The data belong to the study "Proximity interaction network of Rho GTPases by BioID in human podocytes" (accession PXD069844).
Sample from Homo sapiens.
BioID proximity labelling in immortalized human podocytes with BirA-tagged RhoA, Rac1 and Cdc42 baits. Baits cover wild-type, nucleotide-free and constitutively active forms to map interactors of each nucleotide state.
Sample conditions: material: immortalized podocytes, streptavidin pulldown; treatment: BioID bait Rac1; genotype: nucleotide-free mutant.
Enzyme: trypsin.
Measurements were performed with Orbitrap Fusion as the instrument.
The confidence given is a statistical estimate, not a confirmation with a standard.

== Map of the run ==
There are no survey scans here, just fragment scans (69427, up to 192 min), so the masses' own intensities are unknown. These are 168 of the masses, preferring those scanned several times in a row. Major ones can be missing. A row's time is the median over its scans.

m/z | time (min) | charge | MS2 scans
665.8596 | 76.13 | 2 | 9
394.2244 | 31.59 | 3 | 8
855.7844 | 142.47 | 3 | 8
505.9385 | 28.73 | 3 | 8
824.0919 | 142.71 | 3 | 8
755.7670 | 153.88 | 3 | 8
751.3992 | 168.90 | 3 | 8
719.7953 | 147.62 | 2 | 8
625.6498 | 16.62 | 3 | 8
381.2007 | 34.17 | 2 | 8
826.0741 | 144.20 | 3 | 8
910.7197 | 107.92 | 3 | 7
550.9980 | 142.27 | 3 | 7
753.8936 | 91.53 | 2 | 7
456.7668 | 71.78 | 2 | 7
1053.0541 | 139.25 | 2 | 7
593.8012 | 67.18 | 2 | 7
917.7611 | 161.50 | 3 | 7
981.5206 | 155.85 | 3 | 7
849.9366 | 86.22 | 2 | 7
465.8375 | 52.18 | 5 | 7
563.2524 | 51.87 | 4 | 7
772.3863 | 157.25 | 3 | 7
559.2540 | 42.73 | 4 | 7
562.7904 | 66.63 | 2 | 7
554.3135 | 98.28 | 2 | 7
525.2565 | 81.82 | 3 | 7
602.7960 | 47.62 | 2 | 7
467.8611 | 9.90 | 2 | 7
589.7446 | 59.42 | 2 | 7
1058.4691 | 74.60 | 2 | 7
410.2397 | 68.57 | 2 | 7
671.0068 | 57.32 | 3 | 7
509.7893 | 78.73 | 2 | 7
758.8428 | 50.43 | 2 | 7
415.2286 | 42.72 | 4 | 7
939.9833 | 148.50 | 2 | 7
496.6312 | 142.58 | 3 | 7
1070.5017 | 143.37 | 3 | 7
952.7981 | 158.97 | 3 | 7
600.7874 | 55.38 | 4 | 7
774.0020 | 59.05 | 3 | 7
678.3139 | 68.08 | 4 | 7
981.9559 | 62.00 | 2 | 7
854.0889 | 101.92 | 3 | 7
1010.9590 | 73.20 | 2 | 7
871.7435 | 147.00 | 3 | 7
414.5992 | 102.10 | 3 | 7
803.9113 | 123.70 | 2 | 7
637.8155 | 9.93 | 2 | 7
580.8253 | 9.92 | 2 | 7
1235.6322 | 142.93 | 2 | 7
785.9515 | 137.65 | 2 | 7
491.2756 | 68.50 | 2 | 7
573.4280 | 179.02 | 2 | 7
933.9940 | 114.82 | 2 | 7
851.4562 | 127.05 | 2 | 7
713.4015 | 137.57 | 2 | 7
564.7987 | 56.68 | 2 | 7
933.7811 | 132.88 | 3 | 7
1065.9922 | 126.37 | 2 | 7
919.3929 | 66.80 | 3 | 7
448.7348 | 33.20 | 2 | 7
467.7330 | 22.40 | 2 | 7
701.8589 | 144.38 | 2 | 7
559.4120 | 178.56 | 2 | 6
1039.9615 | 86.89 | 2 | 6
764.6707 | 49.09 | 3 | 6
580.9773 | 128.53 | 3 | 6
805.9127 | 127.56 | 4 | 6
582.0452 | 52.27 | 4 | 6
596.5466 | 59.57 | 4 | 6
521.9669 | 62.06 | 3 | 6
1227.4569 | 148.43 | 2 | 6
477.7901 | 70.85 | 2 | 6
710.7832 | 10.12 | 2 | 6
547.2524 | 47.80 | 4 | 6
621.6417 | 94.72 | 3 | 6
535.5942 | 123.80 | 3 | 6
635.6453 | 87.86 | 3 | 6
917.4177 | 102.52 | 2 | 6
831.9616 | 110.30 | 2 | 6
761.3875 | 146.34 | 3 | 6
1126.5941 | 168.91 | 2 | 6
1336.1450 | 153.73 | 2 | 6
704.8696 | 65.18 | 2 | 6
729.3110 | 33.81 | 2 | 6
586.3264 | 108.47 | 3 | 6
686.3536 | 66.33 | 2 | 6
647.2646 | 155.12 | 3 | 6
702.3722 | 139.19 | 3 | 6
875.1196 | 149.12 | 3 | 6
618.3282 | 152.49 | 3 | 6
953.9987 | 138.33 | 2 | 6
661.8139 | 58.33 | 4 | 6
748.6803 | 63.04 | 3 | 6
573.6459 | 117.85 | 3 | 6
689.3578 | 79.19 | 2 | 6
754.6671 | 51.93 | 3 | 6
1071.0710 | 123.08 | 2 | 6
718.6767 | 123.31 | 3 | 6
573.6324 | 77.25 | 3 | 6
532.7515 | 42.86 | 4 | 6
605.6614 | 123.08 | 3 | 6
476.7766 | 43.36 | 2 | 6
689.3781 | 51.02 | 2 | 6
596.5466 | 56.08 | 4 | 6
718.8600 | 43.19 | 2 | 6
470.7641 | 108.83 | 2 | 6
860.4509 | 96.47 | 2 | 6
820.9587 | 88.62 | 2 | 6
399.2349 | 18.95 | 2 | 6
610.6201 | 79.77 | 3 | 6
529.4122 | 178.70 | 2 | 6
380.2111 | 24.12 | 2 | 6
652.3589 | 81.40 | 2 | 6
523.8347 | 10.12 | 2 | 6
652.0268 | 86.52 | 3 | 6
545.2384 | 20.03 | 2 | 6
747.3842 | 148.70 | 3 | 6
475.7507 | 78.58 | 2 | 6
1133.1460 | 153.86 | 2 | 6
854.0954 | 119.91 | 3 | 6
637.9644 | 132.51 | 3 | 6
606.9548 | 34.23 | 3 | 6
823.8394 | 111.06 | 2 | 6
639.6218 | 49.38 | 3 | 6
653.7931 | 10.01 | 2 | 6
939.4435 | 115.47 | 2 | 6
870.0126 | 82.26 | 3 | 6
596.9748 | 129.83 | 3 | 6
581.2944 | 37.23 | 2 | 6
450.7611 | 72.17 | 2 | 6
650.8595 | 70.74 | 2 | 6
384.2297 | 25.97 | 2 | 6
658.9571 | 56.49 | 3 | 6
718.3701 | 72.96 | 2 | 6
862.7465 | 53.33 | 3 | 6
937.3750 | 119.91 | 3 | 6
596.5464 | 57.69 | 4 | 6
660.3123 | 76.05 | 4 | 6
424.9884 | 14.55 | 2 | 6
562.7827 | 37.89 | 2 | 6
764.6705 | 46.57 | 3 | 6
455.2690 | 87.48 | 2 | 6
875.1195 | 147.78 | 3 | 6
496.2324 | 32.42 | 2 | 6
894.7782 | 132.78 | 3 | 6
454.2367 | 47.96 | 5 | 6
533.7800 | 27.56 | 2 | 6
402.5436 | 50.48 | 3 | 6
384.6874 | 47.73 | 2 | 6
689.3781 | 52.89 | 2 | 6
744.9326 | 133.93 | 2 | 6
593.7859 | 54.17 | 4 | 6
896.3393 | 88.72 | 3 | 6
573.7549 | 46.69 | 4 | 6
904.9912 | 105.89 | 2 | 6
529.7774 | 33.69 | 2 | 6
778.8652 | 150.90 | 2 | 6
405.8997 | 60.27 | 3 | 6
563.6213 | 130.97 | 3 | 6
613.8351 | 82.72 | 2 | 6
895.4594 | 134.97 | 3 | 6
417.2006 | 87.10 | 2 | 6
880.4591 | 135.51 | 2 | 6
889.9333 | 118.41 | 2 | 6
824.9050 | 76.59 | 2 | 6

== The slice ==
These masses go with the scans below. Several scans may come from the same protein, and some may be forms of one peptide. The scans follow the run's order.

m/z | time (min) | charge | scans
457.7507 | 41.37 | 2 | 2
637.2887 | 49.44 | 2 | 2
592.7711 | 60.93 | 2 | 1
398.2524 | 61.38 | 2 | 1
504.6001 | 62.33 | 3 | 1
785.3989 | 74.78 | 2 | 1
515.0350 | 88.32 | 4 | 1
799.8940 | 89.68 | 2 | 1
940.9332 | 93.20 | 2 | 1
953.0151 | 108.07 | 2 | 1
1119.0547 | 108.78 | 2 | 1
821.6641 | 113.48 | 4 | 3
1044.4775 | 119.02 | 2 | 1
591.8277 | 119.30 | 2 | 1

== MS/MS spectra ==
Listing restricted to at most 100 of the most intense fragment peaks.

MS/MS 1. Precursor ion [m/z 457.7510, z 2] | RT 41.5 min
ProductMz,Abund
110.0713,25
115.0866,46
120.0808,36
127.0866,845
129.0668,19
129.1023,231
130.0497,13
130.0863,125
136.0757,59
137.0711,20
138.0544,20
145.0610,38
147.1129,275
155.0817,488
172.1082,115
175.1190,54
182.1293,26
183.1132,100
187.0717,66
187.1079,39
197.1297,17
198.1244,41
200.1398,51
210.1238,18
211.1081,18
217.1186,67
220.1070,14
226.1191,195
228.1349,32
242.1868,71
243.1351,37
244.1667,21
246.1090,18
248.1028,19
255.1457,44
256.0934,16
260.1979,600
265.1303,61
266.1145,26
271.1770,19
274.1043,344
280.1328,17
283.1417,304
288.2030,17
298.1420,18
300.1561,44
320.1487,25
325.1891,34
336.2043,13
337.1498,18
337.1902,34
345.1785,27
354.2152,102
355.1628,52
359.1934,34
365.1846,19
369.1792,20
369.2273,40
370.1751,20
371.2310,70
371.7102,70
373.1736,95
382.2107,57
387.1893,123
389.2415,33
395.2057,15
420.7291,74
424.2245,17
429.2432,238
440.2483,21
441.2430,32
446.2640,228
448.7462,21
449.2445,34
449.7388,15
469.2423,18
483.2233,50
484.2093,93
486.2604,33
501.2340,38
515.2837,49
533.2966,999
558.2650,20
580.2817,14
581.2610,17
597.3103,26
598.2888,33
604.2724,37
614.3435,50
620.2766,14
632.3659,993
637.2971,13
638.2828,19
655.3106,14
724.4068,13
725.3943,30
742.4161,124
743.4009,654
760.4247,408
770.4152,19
First choice: GPQVSGELK
Confidence: firm, 99%
Fragment matches: 147.1129 -> y1; 260.1979 -> y2; 389.2415 -> y3; 446.2640 -> y4; 533.2966 -> y5; 632.3659 -> y6; 760.4247 -> y7; 429.2432 -> y8^2; 155.0817 -> b2; 283.1417 -> b3; 382.2107 -> b4; 469.2423 -> b5; 655.3106 -> b7; 129.1023 -> y1-H2O; 130.0863 -> y1-NH3; 242.1868 -> y2-H2O; 371.2310 -> y3-H2O; 515.2837 -> y5-H2O; 742.4161 -> y7-H2O; 743.4009 -> y7-NH3; 371.7102 -> y7-H2O^2; 420.7291 -> y8-NH3^2; 137.0711 -> b2-H2O; 265.1303 -> b3-H2O; 266.1145 -> b3-NH3; 365.1846 -> b4-NH3; 637.2971 -> b7-H2O; 638.2828 -> b7-NH3; 127.0866 -> a2; 255.1457 -> a3; 354.2152 -> a4; 448.7462 -> prec-H2O^2; 449.2445 -> prec-NH3^2; 145.0610 -> internal-SG; 187.0717 -> internal-GE; 187.1079 -> internal-VS; 198.1244 -> internal-PQ-CO; 200.1398 -> internal-QV-CO; 226.1191 -> internal-PQ; 228.1349 -> internal-QV; 243.1351 -> internal-EL; 256.0934 -> internal-SGE-H2O; 274.1043 -> internal-SGE; 300.1561 -> internal-GEL; 325.1891 -> internal-PQV; 373.1736 -> internal-VSGE; 387.1893 -> internal-SGEL; 598.2888 -> internal-PQVSGE

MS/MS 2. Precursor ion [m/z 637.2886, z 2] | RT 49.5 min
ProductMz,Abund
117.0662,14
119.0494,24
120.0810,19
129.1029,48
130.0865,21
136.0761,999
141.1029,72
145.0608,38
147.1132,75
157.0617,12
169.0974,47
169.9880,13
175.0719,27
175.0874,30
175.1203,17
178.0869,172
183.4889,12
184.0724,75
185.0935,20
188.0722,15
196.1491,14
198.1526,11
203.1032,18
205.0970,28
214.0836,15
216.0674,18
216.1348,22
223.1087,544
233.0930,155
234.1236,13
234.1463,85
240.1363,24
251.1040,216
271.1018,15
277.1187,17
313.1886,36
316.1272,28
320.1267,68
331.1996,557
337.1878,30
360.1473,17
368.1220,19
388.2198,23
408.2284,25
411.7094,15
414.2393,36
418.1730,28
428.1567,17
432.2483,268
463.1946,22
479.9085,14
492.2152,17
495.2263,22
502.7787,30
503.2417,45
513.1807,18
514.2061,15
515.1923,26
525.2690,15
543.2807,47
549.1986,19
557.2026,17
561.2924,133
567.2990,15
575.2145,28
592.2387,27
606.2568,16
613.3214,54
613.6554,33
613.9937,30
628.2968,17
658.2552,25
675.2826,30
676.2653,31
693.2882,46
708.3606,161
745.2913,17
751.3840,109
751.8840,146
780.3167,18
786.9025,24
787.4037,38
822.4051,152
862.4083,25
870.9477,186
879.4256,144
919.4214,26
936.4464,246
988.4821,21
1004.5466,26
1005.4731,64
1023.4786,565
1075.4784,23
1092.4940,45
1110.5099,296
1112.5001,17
First choice: YSSGGNFETPSK
Confidence: firm, 99%
Fragment matches: 147.1132 -> y1; 234.1463 -> y2; 331.1996 -> y3; 432.2483 -> y4; 561.2924 -> y5; 708.3606 -> y6; 822.4051 -> y7; 411.7094 -> y7^2; 879.4256 -> y8; 936.4464 -> y9; 1023.4786 -> y10; 1110.5099 -> y11; 251.1040 -> b2; 129.1029 -> y1-H2O; 130.0865 -> y1-NH3; 216.1348 -> y2-H2O; 313.1886 -> y3-H2O; 414.2393 -> y4-H2O; 543.2807 -> y5-H2O; 919.4214 -> y9-NH3; 1005.4731 -> y10-H2O; 503.2417 -> y10-H2O^2; 1092.4940 -> y11-H2O; 233.0930 -> b2-H2O; 320.1267 -> b3-H2O; 549.1986 -> b6-NH3; 223.1087 -> a2; 117.0662 -> internal-SG-CO; 145.0608 -> internal-SG; 157.0617 -> internal-SS-H2O; 175.0719 -> internal-SS; 185.0935 -> internal-PS; 277.1187 -> internal-FE; 316.1272 -> internal-SGGN; 492.2152 -> internal-NFET; 120.0810 -> Imm-F; 136.0761 -> Imm-Y

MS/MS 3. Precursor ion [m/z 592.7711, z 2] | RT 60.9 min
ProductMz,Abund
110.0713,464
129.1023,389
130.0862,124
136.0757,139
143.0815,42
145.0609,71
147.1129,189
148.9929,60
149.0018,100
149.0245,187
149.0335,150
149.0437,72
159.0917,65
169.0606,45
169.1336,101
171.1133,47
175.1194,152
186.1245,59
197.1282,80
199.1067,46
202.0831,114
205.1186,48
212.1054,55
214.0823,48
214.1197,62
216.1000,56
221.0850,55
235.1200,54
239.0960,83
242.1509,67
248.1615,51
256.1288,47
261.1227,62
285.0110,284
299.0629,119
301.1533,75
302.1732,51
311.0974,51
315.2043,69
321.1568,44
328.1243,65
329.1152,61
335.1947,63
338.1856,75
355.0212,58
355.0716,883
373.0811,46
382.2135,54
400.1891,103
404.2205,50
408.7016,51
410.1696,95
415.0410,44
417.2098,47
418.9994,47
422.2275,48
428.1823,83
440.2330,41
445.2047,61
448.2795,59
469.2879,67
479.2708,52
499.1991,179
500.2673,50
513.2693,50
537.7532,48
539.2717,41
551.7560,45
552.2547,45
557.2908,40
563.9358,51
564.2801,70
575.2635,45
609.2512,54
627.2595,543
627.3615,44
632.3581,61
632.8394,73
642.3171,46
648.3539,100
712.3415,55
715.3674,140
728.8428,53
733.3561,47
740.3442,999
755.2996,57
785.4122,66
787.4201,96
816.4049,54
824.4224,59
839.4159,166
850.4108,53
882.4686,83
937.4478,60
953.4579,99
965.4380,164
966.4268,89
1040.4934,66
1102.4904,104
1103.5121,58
First choice: GSSNVIQC[+58.0055]YR
Confidence: firm, 99%
Fragment matches: 175.1194 -> y1; 338.1856 -> y2; 499.1991 -> y3; 627.2595 -> y4; 740.3442 -> y5; 839.4159 -> y6; 953.4579 -> y7; 1040.4934 -> y8; 145.0609 -> b2; 445.2047 -> b5; 321.1568 -> y2-NH3; 609.2512 -> y4-H2O; 214.0823 -> b3-H2O; 328.1243 -> b4-H2O; 329.1152 -> b4-NH3; 428.1823 -> b5-NH3; 417.2098 -> a5; 301.1533 -> internal-SNV; 136.0757 -> Imm-Y

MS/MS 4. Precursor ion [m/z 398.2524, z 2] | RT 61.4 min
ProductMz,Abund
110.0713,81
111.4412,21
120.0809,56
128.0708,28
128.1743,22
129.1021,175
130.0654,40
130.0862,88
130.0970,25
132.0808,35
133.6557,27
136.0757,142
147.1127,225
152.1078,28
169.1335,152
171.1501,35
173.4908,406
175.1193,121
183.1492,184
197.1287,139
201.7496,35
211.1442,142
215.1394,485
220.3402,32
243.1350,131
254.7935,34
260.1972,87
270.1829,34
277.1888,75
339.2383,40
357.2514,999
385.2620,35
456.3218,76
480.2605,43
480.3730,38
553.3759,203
First choice: LEPVPLK
Confidence: firm, 98%
Fragment matches: 147.1127 -> y1; 260.1972 -> y2; 357.2514 -> y3; 456.3218 -> y4; 553.3759 -> y5; 277.1888 -> y5^2; 243.1350 -> b2; 129.1021 -> y1-H2O; 130.0862 -> y1-NH3; 339.2383 -> y3-H2O; 215.1394 -> a2; 169.1335 -> internal-PV-CO; 183.1492 -> internal-PL-CO; 197.1287 -> internal-PV; 211.1442 -> internal-PL

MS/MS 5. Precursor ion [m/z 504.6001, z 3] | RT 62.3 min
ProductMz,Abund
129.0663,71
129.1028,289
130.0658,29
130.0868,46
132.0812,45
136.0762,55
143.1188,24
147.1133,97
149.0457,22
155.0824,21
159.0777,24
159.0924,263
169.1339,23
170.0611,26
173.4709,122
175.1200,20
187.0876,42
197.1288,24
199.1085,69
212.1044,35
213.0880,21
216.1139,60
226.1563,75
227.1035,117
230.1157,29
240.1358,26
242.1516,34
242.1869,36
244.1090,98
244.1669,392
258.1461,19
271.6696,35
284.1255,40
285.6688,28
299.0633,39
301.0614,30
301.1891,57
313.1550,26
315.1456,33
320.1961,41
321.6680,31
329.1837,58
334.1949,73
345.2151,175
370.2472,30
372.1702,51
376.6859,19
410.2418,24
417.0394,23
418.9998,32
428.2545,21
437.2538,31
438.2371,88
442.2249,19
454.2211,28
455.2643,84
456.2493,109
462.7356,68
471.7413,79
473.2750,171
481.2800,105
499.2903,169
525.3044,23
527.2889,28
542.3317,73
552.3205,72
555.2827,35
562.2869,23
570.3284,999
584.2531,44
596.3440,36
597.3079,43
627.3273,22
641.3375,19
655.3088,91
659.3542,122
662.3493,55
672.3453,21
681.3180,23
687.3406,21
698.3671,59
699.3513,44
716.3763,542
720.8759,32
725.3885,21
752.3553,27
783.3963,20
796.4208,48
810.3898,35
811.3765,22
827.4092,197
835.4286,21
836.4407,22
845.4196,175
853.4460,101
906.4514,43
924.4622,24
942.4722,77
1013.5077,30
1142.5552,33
First choice: AGLKEAPEGWQTPK
Confidence: firm, 99%
Fragment matches: 147.1133 -> y1; 244.1669 -> y2; 345.2151 -> y3; 473.2750 -> y4; 659.3542 -> y5; 716.3763 -> y6; 845.4196 -> y7; 942.4722 -> y8; 471.7413 -> y8^2; 1013.5077 -> y9; 1142.5552 -> y10; 720.8759 -> y13^2; 129.0663 -> b2; 242.1516 -> b3; 370.2472 -> b4; 499.2903 -> b5; 570.3284 -> b6; 285.6688 -> b6^2; 334.1949 -> b7^2; 796.4208 -> b8; 853.4460 -> b9; 129.1028 -> y1-H2O; 130.0868 -> y1-NH3; 226.1563 -> y2-H2O; 455.2643 -> y4-H2O; 456.2493 -> y4-NH3; 641.3375 -> y5-H2O; 321.6680 -> y5-NH3^2; 698.3671 -> y6-H2O; 699.3513 -> y6-NH3; 827.4092 -> y7-H2O; 924.4622 -> y8-H2O; 462.7356 -> y8-H2O^2; 481.2800 -> b5-H2O; 552.3205 -> b6-H2O; 835.4286 -> b9-H2O; 542.3317 -> a6; 199.1085 -> internal-TP; 212.1044 -> internal-QT-H2O; 216.1139 -> internal-GW-CO; 227.1035 -> internal-PE; 230.1157 -> internal-QT; 240.1358 -> internal-KE-H2O; 242.1869 -> internal-LK; 244.1090 -> internal-GW; 258.1461 -> internal-KE; 284.1255 -> internal-PEG; 315.1456 -> internal-WQ; 329.1837 -> internal-KEA; 372.1702 -> internal-GWQ; 428.2545 -> internal-GLKE; 159.0924 -> Imm-W

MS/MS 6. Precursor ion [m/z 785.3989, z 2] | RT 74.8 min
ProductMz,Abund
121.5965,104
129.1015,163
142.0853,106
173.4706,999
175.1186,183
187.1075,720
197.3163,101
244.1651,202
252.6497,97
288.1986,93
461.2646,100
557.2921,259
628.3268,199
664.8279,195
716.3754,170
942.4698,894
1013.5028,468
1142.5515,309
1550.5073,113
First choice: AGLK[+58.0055]EAPEGWQTPK
Confidence: tentative, 40%
Fragment matches: 244.1651 -> y2; 716.3754 -> y6; 942.4698 -> y8; 1013.5028 -> y9; 1142.5515 -> y10; 664.8279 -> y11^2; 557.2921 -> b5; 628.3268 -> b6; 129.1015 -> y1-H2O

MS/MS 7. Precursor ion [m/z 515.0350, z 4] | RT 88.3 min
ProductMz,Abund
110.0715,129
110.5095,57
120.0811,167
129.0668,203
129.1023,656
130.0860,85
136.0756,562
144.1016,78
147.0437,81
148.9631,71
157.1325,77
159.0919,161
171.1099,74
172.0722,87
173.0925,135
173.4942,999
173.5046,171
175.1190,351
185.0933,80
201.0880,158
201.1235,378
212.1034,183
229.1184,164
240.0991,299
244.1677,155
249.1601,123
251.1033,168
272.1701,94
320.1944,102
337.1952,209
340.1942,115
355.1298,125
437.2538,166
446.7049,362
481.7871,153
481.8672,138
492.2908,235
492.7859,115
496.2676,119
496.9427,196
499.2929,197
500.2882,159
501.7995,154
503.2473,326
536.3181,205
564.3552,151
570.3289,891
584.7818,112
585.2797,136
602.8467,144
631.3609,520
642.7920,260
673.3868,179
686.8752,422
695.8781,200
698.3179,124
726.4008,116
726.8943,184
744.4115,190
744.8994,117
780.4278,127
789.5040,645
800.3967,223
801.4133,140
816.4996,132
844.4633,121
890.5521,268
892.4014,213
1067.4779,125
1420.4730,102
Relative to scan 5, the neutral mass is about 545.33 Da heavier. The peaks in common include that scan's b2, b5 and b6. Moved by the same mass, divided by the ion's charge: that scan's y2 to 789.5040 (y6 here), y3 to 890.5521 (y7 here), y8^2 to 744.4115 (y12^2 here).
First choice: AGLKEAPEGWQTPKIYLR
Confidence: firm, 99%
Fragment matches: 175.1190 -> y1; 564.3552 -> y4; 789.5040 -> y6; 890.5521 -> y7; 602.8467 -> y9^2; 631.3609 -> y10^2; 695.8781 -> y11^2; 744.4115 -> y12^2; 129.0668 -> b2; 499.2929 -> b5; 570.3289 -> b6; 686.8752 -> y11-H2O^2; 136.0756 -> Imm-Y; 159.0919 -> Imm-W

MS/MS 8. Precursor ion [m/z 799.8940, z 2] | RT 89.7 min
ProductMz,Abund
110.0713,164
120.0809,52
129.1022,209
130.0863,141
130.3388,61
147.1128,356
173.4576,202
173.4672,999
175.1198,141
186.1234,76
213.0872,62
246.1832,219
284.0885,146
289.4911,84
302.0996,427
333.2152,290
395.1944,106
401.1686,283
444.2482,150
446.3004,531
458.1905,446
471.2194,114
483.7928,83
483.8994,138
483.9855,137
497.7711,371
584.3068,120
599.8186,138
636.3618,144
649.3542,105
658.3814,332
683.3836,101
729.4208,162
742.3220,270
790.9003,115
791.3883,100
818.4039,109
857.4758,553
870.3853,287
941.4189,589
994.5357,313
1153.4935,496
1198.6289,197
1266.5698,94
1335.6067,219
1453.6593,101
First choice: [+27.9949]-GSEVGFHGAAPDISVK
Confidence: fair, 80%
Also possible: GS[+27.9949]EVGFHGAAPDISVK, speculative, 5%
Fragment matches (top candidate): 147.1128 -> y1; 246.1832 -> y2; 333.2152 -> y3; 446.3004 -> y4; 658.3814 -> y6; 729.4208 -> y7; 857.4758 -> y9; 994.5357 -> y10; 497.7711 -> y10^2; 1198.6289 -> y12; 599.8186 -> y12^2; 649.3542 -> y13^2; 302.0996 -> b3; 401.1686 -> b4; 458.1905 -> b5; 742.3220 -> b7; 870.3853 -> b9; 941.4189 -> b10; 471.2194 -> b10^2; 1153.4935 -> b12; 1266.5698 -> b13; 129.1022 -> y1-H2O; 130.0863 -> y1-NH3; 284.0885 -> b3-H2O; 1335.6067 -> b14-H2O; 790.9003 -> prec-H2O^2; 791.3883 -> prec-NH3^2; 213.0872 -> internal-PD; 110.0713 -> Imm-H; 120.0809 -> Imm-F

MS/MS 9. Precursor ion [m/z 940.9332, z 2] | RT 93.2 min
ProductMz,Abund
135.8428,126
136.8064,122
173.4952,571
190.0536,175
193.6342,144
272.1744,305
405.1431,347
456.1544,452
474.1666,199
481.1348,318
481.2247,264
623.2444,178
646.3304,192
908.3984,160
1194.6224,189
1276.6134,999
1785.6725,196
First choice: [+42.0106]-M[+15.9949]NTSIPYQQNPYNPR
Confidence: good, 90%
Fragment matches: 272.1744 -> y2; 646.3304 -> y5; 1276.6134 -> y10; 190.0536 -> b1; 405.1431 -> b3; 474.1666 -> b4-H2O

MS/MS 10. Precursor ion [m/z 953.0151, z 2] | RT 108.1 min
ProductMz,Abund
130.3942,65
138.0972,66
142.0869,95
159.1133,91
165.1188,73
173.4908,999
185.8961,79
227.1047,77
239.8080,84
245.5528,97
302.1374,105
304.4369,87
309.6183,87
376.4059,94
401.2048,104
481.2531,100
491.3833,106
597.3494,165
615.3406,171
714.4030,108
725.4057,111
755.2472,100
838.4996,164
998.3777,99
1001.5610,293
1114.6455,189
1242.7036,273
First choice: no reliable match

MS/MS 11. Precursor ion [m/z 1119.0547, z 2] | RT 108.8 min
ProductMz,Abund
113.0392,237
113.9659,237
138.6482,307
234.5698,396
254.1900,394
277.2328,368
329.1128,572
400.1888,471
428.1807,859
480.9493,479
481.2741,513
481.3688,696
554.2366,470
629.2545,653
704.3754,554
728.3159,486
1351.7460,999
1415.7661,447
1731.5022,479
First choice: [+27.9949]-GGADVSGGVSAPDISLGEGHLSVK
Confidence: tentative, 40%
Fragment matches: 1351.7460 -> y13; 329.1128 -> b4; 428.1807 -> b5; 629.2545 -> b8; 728.3159 -> b9; 400.1888 -> a5

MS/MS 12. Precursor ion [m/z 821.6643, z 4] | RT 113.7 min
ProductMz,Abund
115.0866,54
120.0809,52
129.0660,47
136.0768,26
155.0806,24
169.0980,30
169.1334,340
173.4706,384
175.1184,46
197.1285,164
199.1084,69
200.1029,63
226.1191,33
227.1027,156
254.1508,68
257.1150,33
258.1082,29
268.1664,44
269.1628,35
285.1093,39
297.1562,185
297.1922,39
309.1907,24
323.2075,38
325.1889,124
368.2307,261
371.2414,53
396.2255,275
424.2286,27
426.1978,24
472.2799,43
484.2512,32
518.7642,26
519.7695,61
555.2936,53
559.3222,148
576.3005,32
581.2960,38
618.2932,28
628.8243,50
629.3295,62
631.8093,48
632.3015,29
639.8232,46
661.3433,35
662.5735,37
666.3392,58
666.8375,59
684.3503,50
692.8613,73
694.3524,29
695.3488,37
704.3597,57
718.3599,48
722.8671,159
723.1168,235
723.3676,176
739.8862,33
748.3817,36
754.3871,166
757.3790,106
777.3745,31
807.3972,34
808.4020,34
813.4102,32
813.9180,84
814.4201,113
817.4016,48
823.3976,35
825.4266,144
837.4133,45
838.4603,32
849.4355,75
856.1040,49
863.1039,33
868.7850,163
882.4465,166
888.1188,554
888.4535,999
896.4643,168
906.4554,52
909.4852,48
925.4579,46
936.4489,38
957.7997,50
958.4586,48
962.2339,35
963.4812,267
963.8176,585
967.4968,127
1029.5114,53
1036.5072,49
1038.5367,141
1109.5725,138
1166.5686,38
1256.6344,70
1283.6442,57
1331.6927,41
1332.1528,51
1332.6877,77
First choice: unknown

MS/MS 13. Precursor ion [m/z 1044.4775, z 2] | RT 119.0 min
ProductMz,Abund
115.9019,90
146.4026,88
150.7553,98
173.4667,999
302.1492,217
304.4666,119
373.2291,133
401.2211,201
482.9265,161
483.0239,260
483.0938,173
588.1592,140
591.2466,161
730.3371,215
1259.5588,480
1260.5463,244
First choice: GPFVEAEVPDVDLEC[+58.0055]PDAK
Confidence: good, 90%
Fragment matches: 591.2466 -> y5; 1259.5588 -> y11; 302.1492 -> b3; 401.2211 -> b4; 730.3371 -> b7

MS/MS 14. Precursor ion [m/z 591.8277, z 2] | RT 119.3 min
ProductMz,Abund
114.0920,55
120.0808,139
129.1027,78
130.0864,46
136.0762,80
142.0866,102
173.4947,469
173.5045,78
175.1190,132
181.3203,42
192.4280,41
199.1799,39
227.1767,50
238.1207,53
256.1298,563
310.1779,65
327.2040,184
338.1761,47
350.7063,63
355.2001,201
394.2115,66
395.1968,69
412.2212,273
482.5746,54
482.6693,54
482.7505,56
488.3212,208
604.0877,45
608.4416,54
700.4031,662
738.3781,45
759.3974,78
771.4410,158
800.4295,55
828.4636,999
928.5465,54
First choice: [+27.9949]-LNVGAPDVTLR
Confidence: good, 90%
Fragment matches: 175.1190 -> y1; 488.3212 -> y4; 700.4031 -> y6; 350.7063 -> y6^2; 771.4410 -> y7; 828.4636 -> y8; 142.0866 -> b1; 256.1298 -> b2; 355.2001 -> b3; 412.2212 -> b4; 238.1207 -> b2-H2O; 338.1761 -> b3-NH3; 394.2115 -> b4-H2O; 395.1968 -> b4-NH3; 114.0920 -> a1; 327.2040 -> a3

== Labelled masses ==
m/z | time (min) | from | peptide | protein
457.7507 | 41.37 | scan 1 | GPQVSGELK | AHNAK
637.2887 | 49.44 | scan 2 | YSSGGNFETPSK | OCLN
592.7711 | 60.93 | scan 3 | GSSNVIQC[+58.0055]YR | ABLIM3
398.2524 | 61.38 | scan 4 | LEPVPLK | FLII
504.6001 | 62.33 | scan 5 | AGLKEAPEGWQTPK | AURKAIP1
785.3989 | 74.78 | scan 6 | AGLK[+58.0055]EAPEGWQTPK (only a guess) | AURKAIP1, if the peptide is right
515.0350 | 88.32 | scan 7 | AGLKEAPEGWQTPKIYLR | AURKAIP1
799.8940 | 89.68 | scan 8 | [+27.9949]-GSEVGFHGAAPDISVK (site uncertain) | AHNAK
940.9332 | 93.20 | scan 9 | [+42.0106]-M[+15.9949]NTSIPYQQNPYNPR | ABLIM3
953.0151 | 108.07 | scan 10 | unlabelled | -
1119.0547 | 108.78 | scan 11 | [+27.9949]-GGADVSGGVSAPDISLGEGHLSVK (only a guess) | AHNAK, if the peptide is right
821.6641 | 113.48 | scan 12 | unlabelled | -
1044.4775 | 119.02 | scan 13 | GPFVEAEVPDVDLEC[+58.0055]PDAK | AHNAK
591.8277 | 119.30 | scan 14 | [+27.9949]-LNVGAPDVTLR | AHNAK

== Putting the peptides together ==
- Scans 1, 8, 13 and 14: 4 peptides of Neuroblast differentiation-associated protein AHNAK (AHNAK, Q09666). These scans cover residues 1819-1837, 5356-5366, 5426-5434 and 5529-5544 of its 5890 residues. Scan 11 may belong here too.
- Scans 3 and 9: 2 peptides of Actin-binding LIM protein 3 (ABLIM3, O94929). These scans cover residues 1-25 of its 683 residues.
- Scans 5 and 7: 2 peptides of Small ribosomal subunit protein mS38 (AURKAIP1, Q9NWT8). These scans cover residues 180-197 of its 199 residues. Scan 6 may belong here too.